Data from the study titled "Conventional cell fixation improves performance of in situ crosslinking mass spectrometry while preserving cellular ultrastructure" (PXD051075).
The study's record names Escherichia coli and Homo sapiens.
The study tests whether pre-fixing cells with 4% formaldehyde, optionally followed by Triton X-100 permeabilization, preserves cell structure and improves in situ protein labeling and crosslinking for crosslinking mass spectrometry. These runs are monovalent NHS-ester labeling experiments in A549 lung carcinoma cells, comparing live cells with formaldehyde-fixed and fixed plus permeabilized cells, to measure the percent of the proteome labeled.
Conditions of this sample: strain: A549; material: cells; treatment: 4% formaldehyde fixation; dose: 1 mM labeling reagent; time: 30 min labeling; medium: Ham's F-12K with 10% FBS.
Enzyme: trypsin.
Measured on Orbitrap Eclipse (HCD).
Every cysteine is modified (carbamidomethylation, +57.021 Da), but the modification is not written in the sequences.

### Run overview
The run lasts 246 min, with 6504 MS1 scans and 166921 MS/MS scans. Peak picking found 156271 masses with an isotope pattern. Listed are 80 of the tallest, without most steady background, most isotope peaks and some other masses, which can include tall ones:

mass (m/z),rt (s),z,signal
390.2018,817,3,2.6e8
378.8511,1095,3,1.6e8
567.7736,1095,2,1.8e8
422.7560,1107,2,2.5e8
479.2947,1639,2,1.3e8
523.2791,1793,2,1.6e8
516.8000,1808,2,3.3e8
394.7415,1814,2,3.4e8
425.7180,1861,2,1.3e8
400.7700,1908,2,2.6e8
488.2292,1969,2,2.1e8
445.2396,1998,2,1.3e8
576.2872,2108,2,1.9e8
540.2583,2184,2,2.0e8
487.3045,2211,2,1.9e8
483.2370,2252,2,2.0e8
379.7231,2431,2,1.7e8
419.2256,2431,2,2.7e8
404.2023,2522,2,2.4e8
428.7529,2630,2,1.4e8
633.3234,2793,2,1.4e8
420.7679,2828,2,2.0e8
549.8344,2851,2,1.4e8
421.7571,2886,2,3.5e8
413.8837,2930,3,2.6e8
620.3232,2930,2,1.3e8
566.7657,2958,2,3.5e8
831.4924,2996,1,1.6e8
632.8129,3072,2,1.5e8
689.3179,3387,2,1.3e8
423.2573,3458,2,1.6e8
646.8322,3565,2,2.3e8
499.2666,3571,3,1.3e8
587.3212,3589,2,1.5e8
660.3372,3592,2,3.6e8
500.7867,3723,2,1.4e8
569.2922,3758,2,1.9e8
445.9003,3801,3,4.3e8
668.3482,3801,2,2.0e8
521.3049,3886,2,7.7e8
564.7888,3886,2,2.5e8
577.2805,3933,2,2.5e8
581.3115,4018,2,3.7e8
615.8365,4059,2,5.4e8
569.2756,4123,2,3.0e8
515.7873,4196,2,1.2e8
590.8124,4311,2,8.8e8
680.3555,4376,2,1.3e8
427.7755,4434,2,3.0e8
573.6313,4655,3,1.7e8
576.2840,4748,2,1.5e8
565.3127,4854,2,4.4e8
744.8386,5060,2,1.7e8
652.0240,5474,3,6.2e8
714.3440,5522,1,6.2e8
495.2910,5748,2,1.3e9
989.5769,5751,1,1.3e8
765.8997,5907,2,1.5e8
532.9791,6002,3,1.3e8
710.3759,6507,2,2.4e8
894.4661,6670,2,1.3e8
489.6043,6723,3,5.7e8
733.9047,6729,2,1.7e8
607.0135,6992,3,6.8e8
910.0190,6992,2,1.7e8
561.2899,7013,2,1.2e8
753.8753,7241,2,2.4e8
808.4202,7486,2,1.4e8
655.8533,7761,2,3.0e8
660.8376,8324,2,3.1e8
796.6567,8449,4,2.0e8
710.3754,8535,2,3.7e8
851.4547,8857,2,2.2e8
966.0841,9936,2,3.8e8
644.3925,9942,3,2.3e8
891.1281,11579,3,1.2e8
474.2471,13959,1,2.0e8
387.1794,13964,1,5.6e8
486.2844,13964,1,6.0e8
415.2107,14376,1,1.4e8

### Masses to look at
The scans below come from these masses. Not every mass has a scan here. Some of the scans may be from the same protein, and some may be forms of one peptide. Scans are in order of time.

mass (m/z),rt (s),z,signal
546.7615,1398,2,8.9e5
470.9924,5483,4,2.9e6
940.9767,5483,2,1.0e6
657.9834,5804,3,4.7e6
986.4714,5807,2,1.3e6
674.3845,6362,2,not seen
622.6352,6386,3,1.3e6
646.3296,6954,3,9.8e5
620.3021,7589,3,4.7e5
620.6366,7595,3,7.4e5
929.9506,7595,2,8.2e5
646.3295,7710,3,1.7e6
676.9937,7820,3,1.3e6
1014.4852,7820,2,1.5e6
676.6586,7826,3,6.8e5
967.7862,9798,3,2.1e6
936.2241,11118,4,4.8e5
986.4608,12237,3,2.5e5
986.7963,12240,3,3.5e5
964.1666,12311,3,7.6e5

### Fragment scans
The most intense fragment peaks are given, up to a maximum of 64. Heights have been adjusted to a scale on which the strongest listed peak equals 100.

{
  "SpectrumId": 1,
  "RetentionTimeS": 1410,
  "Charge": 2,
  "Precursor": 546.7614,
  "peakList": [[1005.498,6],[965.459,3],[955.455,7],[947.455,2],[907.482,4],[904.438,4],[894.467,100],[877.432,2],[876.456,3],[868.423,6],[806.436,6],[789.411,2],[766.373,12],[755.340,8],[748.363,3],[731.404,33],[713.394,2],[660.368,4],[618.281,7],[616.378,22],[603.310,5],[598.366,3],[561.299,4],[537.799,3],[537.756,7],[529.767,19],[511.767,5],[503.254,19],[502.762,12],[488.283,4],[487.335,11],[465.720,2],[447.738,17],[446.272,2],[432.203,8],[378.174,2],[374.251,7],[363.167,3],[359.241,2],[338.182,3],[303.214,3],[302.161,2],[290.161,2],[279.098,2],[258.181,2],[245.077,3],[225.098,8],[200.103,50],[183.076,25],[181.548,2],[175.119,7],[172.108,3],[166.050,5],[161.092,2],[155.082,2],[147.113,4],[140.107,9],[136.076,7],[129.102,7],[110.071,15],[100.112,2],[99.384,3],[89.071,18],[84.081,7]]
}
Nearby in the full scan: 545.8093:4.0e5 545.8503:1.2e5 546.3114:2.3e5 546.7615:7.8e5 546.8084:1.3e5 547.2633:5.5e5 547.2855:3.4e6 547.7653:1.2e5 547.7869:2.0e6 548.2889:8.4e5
Peptide: HSIHWPCR (90%)
From: X-ray repair cross-complementing protein 5 (XRCC5, P13010)
Explained peaks: 110.071 [immonium H], 175.119 [y1], 225.098 [b2], 338.182 [b3], 378.174 [y5++], 432.203 [y3], 537.756 [precursor-H2O++], 618.281 [y4], 755.340 [y5], 868.423 [y6], 955.455 [y7]
Likely interfering peptide: AQYDELARK (2+, m/z 547.29): 147.113 [y1], 200.103 [b2], 303.214 [y2], 363.167 [b3], 374.251 [y3], 487.335 [y4], 616.378 [y5], 731.404 [y6], 894.467 [y7], 947.455 [b8]

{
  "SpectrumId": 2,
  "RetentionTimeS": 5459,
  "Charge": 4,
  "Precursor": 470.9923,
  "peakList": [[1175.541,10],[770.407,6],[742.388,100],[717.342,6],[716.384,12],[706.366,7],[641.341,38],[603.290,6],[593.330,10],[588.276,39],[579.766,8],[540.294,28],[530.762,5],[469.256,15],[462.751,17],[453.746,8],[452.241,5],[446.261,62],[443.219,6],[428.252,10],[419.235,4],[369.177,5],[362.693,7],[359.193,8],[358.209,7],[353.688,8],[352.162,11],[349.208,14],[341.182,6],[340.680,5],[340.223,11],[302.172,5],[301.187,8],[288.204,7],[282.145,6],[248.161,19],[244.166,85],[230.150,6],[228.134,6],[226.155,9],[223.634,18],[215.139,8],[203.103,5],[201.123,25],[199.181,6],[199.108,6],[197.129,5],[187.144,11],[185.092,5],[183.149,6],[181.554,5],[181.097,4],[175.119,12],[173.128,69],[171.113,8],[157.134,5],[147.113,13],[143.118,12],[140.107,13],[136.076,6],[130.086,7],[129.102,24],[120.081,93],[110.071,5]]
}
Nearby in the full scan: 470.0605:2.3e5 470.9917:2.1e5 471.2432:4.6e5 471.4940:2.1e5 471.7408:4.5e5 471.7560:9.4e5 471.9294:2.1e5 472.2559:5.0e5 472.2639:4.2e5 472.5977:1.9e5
Peptide: KDEKTDTLEDLFPTTK (99%)
From: X-ray repair cross-complementing protein 5 (XRCC5, P13010)
Explained peaks: 120.081 [immonium F], 129.102 [y1-H2O], 130.086 [y1-NH3], 147.113 [y1], 223.634 [y4++], 230.150 [y2-H2O], 248.161 [y2], 341.182 [EKT-H2O internal], 349.208 [y3], 359.193 [EKT internal], 428.252 [y4-H2O], 446.261 [y4], 530.762 [b9++], 579.766 [b10-NH3++], 588.276 [b10++], 593.330 [y5], 717.342 [b6], 1175.541 [b10]
Likely interfering peptide: SLTTAFFR (2+, m/z 471.76): 175.119 [y1], 201.123 [b2], 302.172 [b3], 469.256 [y3], 540.294 [y4], 641.341 [y5], 742.388 [y6]

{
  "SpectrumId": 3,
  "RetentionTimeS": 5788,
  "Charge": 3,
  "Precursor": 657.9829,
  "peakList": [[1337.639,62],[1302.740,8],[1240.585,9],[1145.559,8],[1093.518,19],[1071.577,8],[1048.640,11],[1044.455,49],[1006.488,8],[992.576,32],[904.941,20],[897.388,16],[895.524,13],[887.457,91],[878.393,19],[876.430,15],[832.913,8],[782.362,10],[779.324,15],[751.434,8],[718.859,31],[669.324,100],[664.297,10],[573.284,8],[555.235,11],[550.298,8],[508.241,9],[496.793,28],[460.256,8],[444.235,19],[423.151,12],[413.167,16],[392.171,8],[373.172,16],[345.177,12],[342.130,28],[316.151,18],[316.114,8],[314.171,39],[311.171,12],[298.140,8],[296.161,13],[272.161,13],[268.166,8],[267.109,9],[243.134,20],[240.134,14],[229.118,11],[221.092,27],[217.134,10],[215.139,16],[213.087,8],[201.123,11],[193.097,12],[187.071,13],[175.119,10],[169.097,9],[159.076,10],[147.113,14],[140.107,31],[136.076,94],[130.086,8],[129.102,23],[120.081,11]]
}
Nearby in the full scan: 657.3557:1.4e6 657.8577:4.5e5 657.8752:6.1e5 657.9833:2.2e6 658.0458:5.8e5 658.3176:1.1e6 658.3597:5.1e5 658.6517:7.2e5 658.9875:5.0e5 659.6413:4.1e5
Peptide: YGSDIVPFSKVDEEQMK (99%)
From: X-ray repair cross-complementing protein 5 (XRCC5, P13010)
Explained peaks: 120.081 [immonium F], 129.102 [y1-H2O], 130.086 [y1-NH3], 136.076 [immonium Y], 147.113 [y1], 193.097 [a2], 201.123 [DI-CO internal], 221.092 [b2], 229.118 [DI internal], 298.140 [SDI-H2O internal], 316.151 [SDI internal], 373.172 [GSDI internal], 423.151 [b4], 460.256 [PFSK internal], 664.297 [y5], 669.324 [y11++], 718.859 [y12++], 779.324 [y6], 832.913 [y14++], 876.430 [y15++], 878.393 [y7], 904.941 [y16++], 1006.488 [y8], 1093.518 [y9], 1240.585 [y10], 1337.639 [y11]

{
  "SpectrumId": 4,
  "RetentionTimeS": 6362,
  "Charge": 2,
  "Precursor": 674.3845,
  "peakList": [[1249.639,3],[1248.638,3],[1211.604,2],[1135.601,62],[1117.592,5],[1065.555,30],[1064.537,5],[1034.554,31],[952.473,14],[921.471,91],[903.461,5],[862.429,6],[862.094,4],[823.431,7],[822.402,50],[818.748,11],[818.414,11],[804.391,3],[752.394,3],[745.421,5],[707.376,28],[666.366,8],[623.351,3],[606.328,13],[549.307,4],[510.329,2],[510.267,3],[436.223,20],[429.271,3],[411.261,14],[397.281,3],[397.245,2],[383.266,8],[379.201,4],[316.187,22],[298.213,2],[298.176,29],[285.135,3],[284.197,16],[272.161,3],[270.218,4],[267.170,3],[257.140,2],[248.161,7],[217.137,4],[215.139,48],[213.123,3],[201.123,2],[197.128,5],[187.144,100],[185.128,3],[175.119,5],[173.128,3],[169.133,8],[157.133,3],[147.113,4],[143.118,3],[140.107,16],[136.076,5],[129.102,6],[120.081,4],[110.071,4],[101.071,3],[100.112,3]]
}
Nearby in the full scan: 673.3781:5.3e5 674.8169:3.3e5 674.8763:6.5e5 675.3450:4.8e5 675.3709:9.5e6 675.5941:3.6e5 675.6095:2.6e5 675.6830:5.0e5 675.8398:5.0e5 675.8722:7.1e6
Peptide: not identified

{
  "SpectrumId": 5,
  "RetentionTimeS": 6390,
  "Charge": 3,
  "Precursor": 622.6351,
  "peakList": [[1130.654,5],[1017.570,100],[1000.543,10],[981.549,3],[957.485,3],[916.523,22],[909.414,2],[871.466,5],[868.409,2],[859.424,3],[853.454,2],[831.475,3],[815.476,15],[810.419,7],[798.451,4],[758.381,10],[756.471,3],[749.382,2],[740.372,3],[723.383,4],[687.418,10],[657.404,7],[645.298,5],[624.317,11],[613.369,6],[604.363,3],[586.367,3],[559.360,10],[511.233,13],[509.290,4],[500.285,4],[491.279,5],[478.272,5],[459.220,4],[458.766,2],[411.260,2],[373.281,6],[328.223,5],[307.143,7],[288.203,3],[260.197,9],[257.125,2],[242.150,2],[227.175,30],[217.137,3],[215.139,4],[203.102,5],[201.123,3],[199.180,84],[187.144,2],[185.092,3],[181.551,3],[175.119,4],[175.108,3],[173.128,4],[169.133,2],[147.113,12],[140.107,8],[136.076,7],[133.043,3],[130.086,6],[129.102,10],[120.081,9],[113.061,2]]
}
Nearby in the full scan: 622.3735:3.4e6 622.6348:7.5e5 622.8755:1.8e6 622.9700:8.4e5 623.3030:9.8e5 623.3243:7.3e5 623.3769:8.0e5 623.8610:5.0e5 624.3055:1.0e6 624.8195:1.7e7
Peptide: YKSEGK(+56.03)CFSVLGFCK (65%); or YK(+56.03)SEGKCFSVLGFCK (20%)
Positional isomers that this scan does not fully resolve.
From: X-ray repair cross-complementing protein 5 (XRCC5, P13010)
Explained peaks for the first candidate: 120.081 [immonium F], 129.102 [y1-H2O], 130.086 [y1-NH3], 133.043 [immonium C(cam)], 136.076 [immonium Y], 147.113 [y1], 307.143 [y2], 511.233 [y4], 624.317 [y5], 723.383 [y6], 749.382 [b6], 810.419 [y7], 909.414 [b7], 957.485 [y8]

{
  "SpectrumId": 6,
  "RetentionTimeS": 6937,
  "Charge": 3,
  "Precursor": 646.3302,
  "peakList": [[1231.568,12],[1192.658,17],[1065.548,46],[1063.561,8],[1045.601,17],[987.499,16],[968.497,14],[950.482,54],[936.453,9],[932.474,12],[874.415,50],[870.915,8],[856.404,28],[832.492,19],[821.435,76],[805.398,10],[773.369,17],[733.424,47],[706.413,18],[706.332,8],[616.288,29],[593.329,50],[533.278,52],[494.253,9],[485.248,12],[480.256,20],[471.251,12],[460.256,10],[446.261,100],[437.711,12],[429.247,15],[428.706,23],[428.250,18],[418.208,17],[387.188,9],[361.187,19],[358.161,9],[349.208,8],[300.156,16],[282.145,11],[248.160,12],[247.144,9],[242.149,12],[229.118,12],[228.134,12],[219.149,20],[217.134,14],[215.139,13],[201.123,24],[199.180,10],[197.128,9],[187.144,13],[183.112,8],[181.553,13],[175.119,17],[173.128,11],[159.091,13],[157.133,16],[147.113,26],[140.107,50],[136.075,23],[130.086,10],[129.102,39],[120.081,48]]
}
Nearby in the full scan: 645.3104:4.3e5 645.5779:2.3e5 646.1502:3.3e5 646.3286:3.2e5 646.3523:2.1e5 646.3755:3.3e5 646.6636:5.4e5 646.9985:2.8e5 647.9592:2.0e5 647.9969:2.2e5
Relative to scan 2, the neutral mass is about 56.03 Da heavier. The peaks in common include that scan's y1, y2, y3, y4 and y5. Shifted by that mass, divided by the ion's charge: that scan's b6 to 773.369, b10 to 1231.568, b10++ to 616.288.
Peptide: K(+56.03)DEKTDTLEDLFPTTK (70%); or (+56.03)-KDEKTDTLEDLFPTTK (20%)
Positional isomers that this scan does not fully resolve.
From: X-ray repair cross-complementing protein 5 (XRCC5, P13010)
Explained peaks for the first candidate: 120.081 [immonium F], 129.102 [y1-H2O], 130.086 [y1-NH3], 147.113 [y1], 157.133 [a1], 187.144 [TL-CO internal], 197.128 [TL-H2O internal], 201.123 [DL-CO internal], 215.139 [TL internal], 229.118 [DL internal], 248.160 [y2], 282.145 [b2-H2O], 300.156 [b2], 349.208 [y3], 358.161 [LED internal], 387.188 [b6++], 428.250 [y4-H2O], 428.706 [b7-H2O++], 437.711 [b7++], 446.261 [y4], 485.248 [b8-H2O++], 494.253 [b8++], 593.329 [y5], 616.288 [b10++], 706.413 [y6], 773.369 [b6], 821.435 [y7], 856.404 [b7-H2O], 874.415 [b7], 932.474 [y8-H2O], 950.482 [y8], 987.499 [b8], 1063.561 [y9], 1231.568 [b10]

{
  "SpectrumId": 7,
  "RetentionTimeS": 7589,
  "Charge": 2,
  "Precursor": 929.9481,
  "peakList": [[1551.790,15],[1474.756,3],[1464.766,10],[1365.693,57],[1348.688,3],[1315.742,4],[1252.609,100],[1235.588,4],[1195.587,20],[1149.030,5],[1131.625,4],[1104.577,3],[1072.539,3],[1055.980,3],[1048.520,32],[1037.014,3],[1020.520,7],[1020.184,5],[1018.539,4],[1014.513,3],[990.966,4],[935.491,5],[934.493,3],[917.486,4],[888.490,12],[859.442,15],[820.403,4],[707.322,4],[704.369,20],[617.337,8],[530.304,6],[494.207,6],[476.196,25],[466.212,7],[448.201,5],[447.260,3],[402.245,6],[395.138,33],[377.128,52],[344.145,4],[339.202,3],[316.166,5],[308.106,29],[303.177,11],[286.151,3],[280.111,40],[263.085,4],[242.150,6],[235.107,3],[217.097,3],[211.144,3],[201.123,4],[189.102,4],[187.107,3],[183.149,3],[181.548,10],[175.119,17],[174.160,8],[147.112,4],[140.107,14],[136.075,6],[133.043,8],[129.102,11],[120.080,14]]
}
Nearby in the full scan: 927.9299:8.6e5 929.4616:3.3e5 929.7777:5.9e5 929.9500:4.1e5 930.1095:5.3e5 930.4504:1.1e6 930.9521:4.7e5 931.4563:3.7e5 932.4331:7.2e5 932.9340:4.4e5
Peptide: CFSVLGFCK(+56.03)SSQVQR (90%)
From: X-ray repair cross-complementing protein 5 (XRCC5, P13010)
Explained peaks: 120.080 [immonium F], 133.043 [a1], 175.119 [y1], 187.107 [SV internal], 217.097 [FS-H2O internal], 235.107 [FS internal], 280.111 [a2], 286.151 [y2-NH3], 303.177 [y2], 308.106 [b2], 377.128 [b3-H2O], 395.138 [b3], 402.245 [y3], 447.260 [FSVL internal], 466.212 [a4], 476.196 [b4-H2O], 494.207 [b4], 530.304 [y4], 617.337 [y5], 704.369 [y6], 888.490 [y7], 1048.520 [y8], 1195.587 [y9], 1235.588 [y10-NH3], 1252.609 [y10], 1365.693 [y11], 1464.766 [y12], 1551.790 [y13]

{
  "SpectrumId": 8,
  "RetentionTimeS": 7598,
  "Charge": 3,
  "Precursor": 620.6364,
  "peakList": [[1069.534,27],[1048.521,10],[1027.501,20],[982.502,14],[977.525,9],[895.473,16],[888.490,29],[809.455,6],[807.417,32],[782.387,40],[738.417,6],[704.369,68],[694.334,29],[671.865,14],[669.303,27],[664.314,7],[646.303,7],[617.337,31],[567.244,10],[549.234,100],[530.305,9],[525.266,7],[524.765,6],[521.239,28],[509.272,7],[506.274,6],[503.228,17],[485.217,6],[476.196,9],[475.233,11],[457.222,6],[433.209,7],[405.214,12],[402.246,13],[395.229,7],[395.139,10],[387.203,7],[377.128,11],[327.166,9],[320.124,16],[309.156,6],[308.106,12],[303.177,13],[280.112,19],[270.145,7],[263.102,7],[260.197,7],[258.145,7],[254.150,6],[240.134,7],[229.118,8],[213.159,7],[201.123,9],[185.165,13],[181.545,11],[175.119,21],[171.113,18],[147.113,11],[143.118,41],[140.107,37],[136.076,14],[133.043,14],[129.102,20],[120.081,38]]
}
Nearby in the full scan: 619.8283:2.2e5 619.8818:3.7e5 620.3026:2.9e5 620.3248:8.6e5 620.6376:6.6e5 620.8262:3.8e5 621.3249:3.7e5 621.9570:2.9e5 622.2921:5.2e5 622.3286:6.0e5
Peptide: CFSVLGFCK(+56.03)SSQVQR at M+1 (90%)
From: X-ray repair cross-complementing protein 5 (XRCC5, P13010)
Explained peaks: 120.081 [immonium F], 133.043 [a1], 175.119 [y1], 280.112 [a2], 303.177 [y2], 308.106 [b2], 377.128 [b3-H2O], 395.139 [b3], 402.246 [y3], 476.196 [b4-H2O], 524.765 [y8++], 525.266 [y8++ iso1], 530.305 [y4], 617.337 [y5], 646.303 [b6-H2O], 664.314 [b6], 704.369 [y6], 888.490 [y7], 1048.521 [y8]

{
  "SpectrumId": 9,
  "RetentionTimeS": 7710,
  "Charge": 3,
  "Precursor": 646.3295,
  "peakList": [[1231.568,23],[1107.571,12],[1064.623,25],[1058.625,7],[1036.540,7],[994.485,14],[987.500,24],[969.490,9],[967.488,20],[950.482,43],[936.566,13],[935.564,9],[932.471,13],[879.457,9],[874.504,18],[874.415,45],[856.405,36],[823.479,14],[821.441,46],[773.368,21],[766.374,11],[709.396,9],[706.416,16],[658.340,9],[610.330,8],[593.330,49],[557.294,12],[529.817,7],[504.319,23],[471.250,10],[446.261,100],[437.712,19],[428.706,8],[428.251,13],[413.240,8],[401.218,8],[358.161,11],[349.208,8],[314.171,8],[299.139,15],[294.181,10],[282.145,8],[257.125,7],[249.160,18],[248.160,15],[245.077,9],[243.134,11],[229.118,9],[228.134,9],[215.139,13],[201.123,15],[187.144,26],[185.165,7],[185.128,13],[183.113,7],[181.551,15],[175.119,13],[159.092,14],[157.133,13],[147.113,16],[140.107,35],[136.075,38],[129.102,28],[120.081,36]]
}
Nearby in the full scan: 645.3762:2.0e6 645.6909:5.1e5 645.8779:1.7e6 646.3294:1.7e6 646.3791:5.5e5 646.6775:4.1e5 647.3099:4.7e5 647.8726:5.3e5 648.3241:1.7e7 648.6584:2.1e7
Compared with scan 2, the neutral mass is about 56.03 Da heavier. Shared peaks include that scan's y1, y2, y3, y4 and y5. Moved by the same mass: scan 2's b6 to 773.368, b10 to 1231.568.
Peptide: KDEK(+56.03)TDTLEDLFPTTK (60%); or K(+56.03)DEKTDTLEDLFPTTK (25%)
Positional isomers that this scan does not fully resolve.
From: X-ray repair cross-complementing protein 5 (XRCC5, P13010)
Explained peaks for the first candidate: 120.081 [immonium F], 129.102 [y1-H2O], 147.113 [y1], 187.144 [TL-CO internal], 201.123 [DL-CO internal], 215.139 [TL internal], 229.118 [DL internal], 243.134 [LE internal], 245.077 [DE internal], 248.160 [y2], 314.171 [EK(+56.03) internal], 349.208 [y3], 358.161 [LED internal], 428.251 [y4-H2O], 428.706 [b7-H2O++], 437.712 [b7++], 446.261 [y4], 557.294 [b4], 593.330 [y5], 658.340 [b5], 706.416 [y6], 773.368 [b6], 821.441 [y7], 856.405 [b7-H2O], 874.415 [b7], 932.471 [y8-H2O], 950.482 [y8], 969.490 [b8-H2O], 987.500 [b8], 1231.568 [b10]

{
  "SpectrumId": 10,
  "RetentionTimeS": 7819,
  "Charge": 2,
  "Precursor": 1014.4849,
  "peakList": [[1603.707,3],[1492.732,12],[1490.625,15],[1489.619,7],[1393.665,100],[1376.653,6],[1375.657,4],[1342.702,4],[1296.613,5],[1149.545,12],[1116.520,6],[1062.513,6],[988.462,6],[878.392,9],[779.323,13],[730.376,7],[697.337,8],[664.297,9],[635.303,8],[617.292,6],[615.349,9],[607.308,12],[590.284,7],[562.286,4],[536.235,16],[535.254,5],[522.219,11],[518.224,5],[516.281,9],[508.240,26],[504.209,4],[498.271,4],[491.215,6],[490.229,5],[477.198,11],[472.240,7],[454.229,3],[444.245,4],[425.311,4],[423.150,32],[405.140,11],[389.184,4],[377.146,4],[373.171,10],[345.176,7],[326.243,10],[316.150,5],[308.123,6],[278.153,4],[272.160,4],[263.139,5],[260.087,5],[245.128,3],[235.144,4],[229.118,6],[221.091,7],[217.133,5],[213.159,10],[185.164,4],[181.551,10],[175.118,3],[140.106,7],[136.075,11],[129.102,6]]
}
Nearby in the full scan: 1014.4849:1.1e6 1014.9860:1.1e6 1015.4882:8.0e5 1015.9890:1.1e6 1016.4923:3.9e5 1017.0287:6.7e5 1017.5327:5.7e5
Against scan 3, this peptide measures about 56.03 Da heavier. The peaks in common include scan 3's b2, b4, y5, y6 and y7. Moved by the same mass, divided by the ion's charge: scan 3's y8 to 1062.513, y9 to 1149.545, y10 to 1296.613, y11 to 1393.665, y11++ to 697.337.
Peptide: YGSDIVPFSK(+56.03)VDEEQMK (90%)
From: X-ray repair cross-complementing protein 5 (XRCC5, P13010)
Explained peaks: 129.102 [y1-H2O], 136.075 [immonium Y], 185.164 [IV-CO internal], 213.159 [IV internal], 217.133 [PF-CO internal], 221.091 [b2], 229.118 [DI internal], 245.128 [PF internal], 260.087 [GSD internal], 272.160 [SK(+56.03) internal], 278.153 [y2], 308.123 [b3], 316.150 [SDI internal], 373.171 [GSDI internal], 389.184 [y3-NH3], 405.140 [b4-H2O], 423.150 [b4], 508.240 [a5], 516.281 [PFSK(+56.03) internal], 518.224 [b5-H2O], 535.254 [y4], 536.235 [b5], 607.308 [a6], 615.349 [PFSK(+56.03)V internal], 617.292 [b6-H2O], 635.303 [b6], 664.297 [y5], 697.337 [y11++], 730.376 [PFSK(+56.03)VD internal], 779.323 [y6], 878.392 [y7], 1062.513 [y8], 1149.545 [y9], 1296.613 [y10], 1375.657 [y11-H2O], 1376.653 [y11-H2O iso1], 1393.665 [y11], 1492.732 [y12]

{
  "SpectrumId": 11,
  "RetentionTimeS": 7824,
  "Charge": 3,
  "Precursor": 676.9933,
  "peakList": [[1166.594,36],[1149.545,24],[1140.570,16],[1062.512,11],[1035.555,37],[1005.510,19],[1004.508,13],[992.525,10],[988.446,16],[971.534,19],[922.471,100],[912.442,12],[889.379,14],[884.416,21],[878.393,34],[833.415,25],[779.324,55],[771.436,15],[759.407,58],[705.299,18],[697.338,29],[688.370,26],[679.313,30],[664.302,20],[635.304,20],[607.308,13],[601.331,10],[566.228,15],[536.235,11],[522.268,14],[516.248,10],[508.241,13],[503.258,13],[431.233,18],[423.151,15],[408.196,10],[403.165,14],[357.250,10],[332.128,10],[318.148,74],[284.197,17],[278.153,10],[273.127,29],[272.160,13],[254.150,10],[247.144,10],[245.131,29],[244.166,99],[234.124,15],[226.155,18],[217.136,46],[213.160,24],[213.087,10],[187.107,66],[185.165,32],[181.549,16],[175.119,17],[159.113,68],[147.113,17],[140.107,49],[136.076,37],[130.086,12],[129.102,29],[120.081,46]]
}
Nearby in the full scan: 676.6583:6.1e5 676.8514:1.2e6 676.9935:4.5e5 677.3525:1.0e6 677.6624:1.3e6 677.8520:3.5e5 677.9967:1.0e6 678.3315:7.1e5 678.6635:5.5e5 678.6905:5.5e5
Peptide: YGSDIVPFSK(+56.03)VDEEQMK at M+1 (90%)
From: X-ray repair cross-complementing protein 5 (XRCC5, P13010)
Explained peaks: 120.081 [immonium F], 129.102 [y1-H2O], 130.086 [y1-NH3], 136.076 [immonium Y], 147.113 [y1], 278.153 [y2], 423.151 [b4], 431.233 [VPFS internal], 508.241 [a5], 536.235 [b5], 607.308 [a6], 635.304 [b6], 664.302 [y5], 697.338 [y11++], 779.324 [y6], 878.393 [y7], 1062.512 [y8], 1149.545 [y9]

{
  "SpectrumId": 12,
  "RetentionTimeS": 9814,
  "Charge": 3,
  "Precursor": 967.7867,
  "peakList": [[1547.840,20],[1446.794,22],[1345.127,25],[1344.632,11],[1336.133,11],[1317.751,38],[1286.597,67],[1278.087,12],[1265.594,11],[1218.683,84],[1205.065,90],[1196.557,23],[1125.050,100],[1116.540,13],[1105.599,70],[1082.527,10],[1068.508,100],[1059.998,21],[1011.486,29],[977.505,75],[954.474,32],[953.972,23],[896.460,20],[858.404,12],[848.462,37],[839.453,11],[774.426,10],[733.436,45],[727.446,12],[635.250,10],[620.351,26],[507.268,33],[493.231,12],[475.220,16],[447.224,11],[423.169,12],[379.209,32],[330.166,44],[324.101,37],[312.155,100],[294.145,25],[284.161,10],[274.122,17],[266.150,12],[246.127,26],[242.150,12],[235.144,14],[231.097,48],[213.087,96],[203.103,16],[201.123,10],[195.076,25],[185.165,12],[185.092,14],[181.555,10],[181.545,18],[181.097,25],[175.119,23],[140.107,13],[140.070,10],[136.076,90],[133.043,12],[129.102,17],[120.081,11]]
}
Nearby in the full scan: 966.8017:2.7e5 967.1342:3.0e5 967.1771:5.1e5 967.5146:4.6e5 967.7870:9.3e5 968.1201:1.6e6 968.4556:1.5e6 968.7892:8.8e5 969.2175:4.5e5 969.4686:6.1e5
Peptide: ETVYCLNDDDETEVLKEDIIQGFR (99%)
From: X-ray repair cross-complementing protein 5 (XRCC5, P13010)
Explained peaks: 120.081 [immonium F], 133.043 [immonium C(cam)], 136.076 [immonium Y], 175.119 [y1], 201.123 [TV internal], 203.103 [a2], 213.087 [b2-H2O], 231.097 [b2], 242.150 [IQ internal], 246.127 [CL-CO internal], 274.122 [CL internal], 312.155 [b3-H2O], 324.101 [YC internal], 330.166 [b3], 379.209 [y3], 423.169 [VYC internal], 475.220 [b4-H2O], 493.231 [b4], 507.268 [y4], 620.351 [y5], 635.250 [b5-H2O], 733.436 [y6], 774.426 [y13++], 848.462 [y7], 896.460 [y15++], 953.972 [y16++], 954.474 [y16++ iso1], 977.505 [y8], 1011.486 [y17++], 1059.998 [y18-NH3++], 1068.508 [y18++], 1105.599 [y9], 1116.540 [y19-NH3++], 1125.050 [y19++], 1196.557 [y20-NH3++], 1205.065 [y20++], 1218.683 [y10], 1278.087 [y21-NH3++], 1286.597 [y21++], 1317.751 [y11], 1336.133 [y22++], 1446.794 [y12], 1547.840 [y13]

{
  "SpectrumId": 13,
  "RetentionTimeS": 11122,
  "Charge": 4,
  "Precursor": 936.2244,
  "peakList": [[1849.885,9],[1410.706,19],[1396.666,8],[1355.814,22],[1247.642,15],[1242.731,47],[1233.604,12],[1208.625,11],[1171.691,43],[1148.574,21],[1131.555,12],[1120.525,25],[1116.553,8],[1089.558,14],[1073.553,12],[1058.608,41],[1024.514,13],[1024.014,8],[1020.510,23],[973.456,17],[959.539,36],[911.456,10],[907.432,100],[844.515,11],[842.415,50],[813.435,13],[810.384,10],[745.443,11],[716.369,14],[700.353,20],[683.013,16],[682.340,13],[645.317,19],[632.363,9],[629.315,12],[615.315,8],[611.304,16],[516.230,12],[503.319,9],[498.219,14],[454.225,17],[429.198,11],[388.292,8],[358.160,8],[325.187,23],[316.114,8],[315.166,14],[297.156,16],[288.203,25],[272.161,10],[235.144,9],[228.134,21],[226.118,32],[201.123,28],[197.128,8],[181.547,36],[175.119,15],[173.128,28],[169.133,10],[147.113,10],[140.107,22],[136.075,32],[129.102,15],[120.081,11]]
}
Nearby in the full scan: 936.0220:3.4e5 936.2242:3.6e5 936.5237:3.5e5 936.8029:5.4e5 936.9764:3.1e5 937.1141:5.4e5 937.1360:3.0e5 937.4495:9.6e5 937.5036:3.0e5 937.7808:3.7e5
Peptide: ANPQVGVAFPHIK(+56.03)HNYECLVYVQLPFMEDLR at M+1 (40%); or another sequence or form (60%)
From: X-ray repair cross-complementing protein 5 (XRCC5, P13010), if the peptide is right
Explained peaks: 120.081 [immonium F], 136.075 [immonium Y], 175.119 [y1], 228.134 [GVA internal], 288.203 [y2], 325.187 [PQV internal], 358.160 [EDL internal], 615.315 [y10-H2O++], 810.384 [y6], 907.432 [y7], 1020.510 [y8], 1116.553 [b19++], 1131.555 [y9-NH3], 1148.574 [y9], 1247.642 [y10], 1410.706 [y11]

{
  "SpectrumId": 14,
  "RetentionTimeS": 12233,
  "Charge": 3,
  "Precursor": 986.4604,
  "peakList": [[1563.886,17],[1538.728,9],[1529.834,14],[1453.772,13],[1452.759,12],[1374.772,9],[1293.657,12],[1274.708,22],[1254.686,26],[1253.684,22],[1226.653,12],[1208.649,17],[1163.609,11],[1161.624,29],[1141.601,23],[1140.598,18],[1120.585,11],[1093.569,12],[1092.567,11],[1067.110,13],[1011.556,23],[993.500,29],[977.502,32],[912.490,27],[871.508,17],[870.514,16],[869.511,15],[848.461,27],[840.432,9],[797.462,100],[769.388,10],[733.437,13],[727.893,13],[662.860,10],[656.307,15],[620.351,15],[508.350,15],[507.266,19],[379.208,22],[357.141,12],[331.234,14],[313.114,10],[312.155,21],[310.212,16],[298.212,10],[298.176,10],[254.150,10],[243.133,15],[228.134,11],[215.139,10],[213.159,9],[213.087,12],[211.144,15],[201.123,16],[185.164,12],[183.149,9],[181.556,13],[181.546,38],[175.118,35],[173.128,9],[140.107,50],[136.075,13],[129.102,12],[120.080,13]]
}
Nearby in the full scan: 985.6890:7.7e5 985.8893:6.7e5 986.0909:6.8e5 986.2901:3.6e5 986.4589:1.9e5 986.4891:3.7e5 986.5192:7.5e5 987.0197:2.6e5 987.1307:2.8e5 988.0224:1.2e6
Peptide: ETVYCLNDDDETEVLK(+56.03)EDIIQGFR (40%); or another sequence or form (60%)
From: X-ray repair cross-complementing protein 5 (XRCC5, P13010), if the peptide is right
Explained peaks: 120.080 [immonium F], 136.075 [immonium Y], 175.118 [y1], 213.087 [b2-H2O], 312.155 [b3-H2O], 379.208 [y3], 507.266 [y4], 620.351 [y5], 733.437 [y6], 848.461 [y7], 977.502 [y8], 1161.624 [y9], 1274.708 [y10]

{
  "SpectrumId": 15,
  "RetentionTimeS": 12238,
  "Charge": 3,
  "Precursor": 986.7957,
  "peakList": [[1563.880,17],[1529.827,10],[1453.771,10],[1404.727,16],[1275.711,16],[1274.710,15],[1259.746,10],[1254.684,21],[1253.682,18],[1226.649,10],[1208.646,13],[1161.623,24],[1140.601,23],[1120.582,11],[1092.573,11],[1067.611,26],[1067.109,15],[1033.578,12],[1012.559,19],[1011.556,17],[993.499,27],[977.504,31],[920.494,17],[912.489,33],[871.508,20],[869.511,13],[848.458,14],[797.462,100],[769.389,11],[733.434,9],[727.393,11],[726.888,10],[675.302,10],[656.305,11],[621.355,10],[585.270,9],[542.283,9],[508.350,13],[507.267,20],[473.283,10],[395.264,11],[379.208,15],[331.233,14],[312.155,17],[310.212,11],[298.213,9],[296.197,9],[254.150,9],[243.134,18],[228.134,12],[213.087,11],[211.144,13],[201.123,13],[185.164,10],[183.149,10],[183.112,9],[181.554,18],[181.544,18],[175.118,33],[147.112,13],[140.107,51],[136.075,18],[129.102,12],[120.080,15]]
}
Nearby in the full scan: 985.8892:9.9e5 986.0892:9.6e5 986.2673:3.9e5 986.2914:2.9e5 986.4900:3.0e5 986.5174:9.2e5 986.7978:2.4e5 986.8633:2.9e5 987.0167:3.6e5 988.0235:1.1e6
Peptide: ETVYCLNDDDETEVLK(+56.03)EDIIQGFR at M+1 (40%); or another sequence or form (60%)
From: X-ray repair cross-complementing protein 5 (XRCC5, P13010), if the peptide is right
Explained peaks: 120.080 [immonium F], 136.075 [immonium Y], 175.118 [y1], 213.087 [b2-H2O], 312.155 [b3-H2O], 379.208 [y3], 507.267 [y4], 542.283 [LK(+56.03)ED internal], 733.434 [y6], 848.458 [y7], 977.504 [y8], 1161.623 [y9], 1274.710 [y10], 1275.711 [y10 iso1]

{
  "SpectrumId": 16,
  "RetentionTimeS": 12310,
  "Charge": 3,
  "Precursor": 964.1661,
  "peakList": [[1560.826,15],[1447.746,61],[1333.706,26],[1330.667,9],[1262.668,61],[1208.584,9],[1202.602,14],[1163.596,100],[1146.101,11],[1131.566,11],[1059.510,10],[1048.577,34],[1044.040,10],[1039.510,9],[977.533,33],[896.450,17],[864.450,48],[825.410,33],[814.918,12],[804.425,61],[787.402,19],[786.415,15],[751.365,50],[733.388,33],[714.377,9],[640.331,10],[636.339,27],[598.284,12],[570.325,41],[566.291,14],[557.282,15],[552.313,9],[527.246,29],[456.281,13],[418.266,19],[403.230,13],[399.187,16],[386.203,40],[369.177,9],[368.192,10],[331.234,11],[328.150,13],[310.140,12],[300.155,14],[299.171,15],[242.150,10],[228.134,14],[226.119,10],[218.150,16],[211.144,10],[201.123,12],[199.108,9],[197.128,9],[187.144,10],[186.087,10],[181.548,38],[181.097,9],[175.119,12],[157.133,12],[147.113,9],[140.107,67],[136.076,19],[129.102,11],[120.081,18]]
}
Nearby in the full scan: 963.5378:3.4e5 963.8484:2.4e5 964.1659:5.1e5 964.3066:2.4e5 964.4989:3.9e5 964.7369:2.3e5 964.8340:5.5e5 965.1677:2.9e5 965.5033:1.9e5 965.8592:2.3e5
Peptide: NSK(+56.03)K(+56.03)YAPTEAQLNAVDALIDSMSLAK (90%)
From: X-ray repair cross-complementing protein 5 (XRCC5, P13010)
Explained peaks: 129.102 [y1-H2O], 136.076 [immonium Y], 147.113 [y1], 181.097 [PT-H2O internal], 186.087 [NA internal], 199.108 [PT internal], 201.123 [y2-NH3], 218.150 [y2], 228.134 [LN internal], 242.150 [QL internal], 299.171 [LNA internal], 300.155 [DAL internal], 310.140 [PTE-H2O internal], 328.150 [PTE internal], 331.234 [y3], 368.192 [b3-H2O], 369.177 [b3-NH3], 386.203 [b3], 399.187 [APTE internal], 418.266 [y4], 456.281 [SK(+56.03)K(+56.03) internal], 527.246 [PTEAQ internal], 552.313 [b4-H2O], 557.282 [b9-H2O++], 566.291 [b9++], 570.325 [b4], 636.339 [y6], 640.331 [PTEAQL internal], 733.388 [b5], 751.365 [y7], 786.415 [b6-H2O], 787.402 [b6-NH3], 804.425 [b6], 814.918 [b14++], 864.450 [y8], 977.533 [y9], 1044.040 [y20++], 1048.577 [y10], 1131.566 [b9], 1163.596 [y11], 1202.602 [b10], 1262.668 [y12], 1330.667 [b11], 1333.706 [y13], 1447.746 [y14], 1560.826 [y15]

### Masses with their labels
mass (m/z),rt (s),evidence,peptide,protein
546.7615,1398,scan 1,HSIHWPCR,XRCC5
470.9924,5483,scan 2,KDEKTDTLEDLFPTTK,XRCC5
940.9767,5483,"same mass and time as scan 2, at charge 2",KDEKTDTLEDLFPTTK,XRCC5
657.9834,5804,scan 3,YGSDIVPFSKVDEEQMK,XRCC5
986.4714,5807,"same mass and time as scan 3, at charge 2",YGSDIVPFSKVDEEQMK,XRCC5
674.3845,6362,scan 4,unknown,-
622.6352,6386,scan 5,YKSEGK(+56.03)CFSVLGFCK (site uncertain),XRCC5
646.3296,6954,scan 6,K(+56.03)DEKTDTLEDLFPTTK (site uncertain),XRCC5
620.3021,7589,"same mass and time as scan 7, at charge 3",CFSVLGFCK(+56.03)SSQVQR,XRCC5
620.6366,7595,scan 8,CFSVLGFCK(+56.03)SSQVQR at M+1,XRCC5
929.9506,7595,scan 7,CFSVLGFCK(+56.03)SSQVQR,XRCC5
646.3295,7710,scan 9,KDEK(+56.03)TDTLEDLFPTTK (site uncertain),XRCC5
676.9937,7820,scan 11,YGSDIVPFSK(+56.03)VDEEQMK at M+1,XRCC5
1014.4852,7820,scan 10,YGSDIVPFSK(+56.03)VDEEQMK,XRCC5
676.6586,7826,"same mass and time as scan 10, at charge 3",YGSDIVPFSK(+56.03)VDEEQMK,XRCC5
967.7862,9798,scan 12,ETVYCLNDDDETEVLKEDIIQGFR,XRCC5
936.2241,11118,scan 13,ANPQVGVAFPHIK(+56.03)HNYECLVYVQLPFMEDLR at M+1 (only a guess),"XRCC5, if the peptide is right"
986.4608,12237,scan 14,ETVYCLNDDDETEVLK(+56.03)EDIIQGFR (only a guess),"XRCC5, if the peptide is right"
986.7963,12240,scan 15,ETVYCLNDDDETEVLK(+56.03)EDIIQGFR at M+1 (only a guess),"XRCC5, if the peptide is right"
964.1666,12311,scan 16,NSK(+56.03)K(+56.03)YAPTEAQLNAVDALIDSMSLAK,XRCC5

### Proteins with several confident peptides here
- Scans 1, 2, 3, 5, 6, 7, 8, 9, 10, 11, 12 and 16: 7 peptides of X-ray repair cross-complementing protein 5 (XRCC5, P13010). These scans cover residues 243-250, 292-353 and 440-481 of its 732 residues. Scans 13, 14 and 15 may belong here too.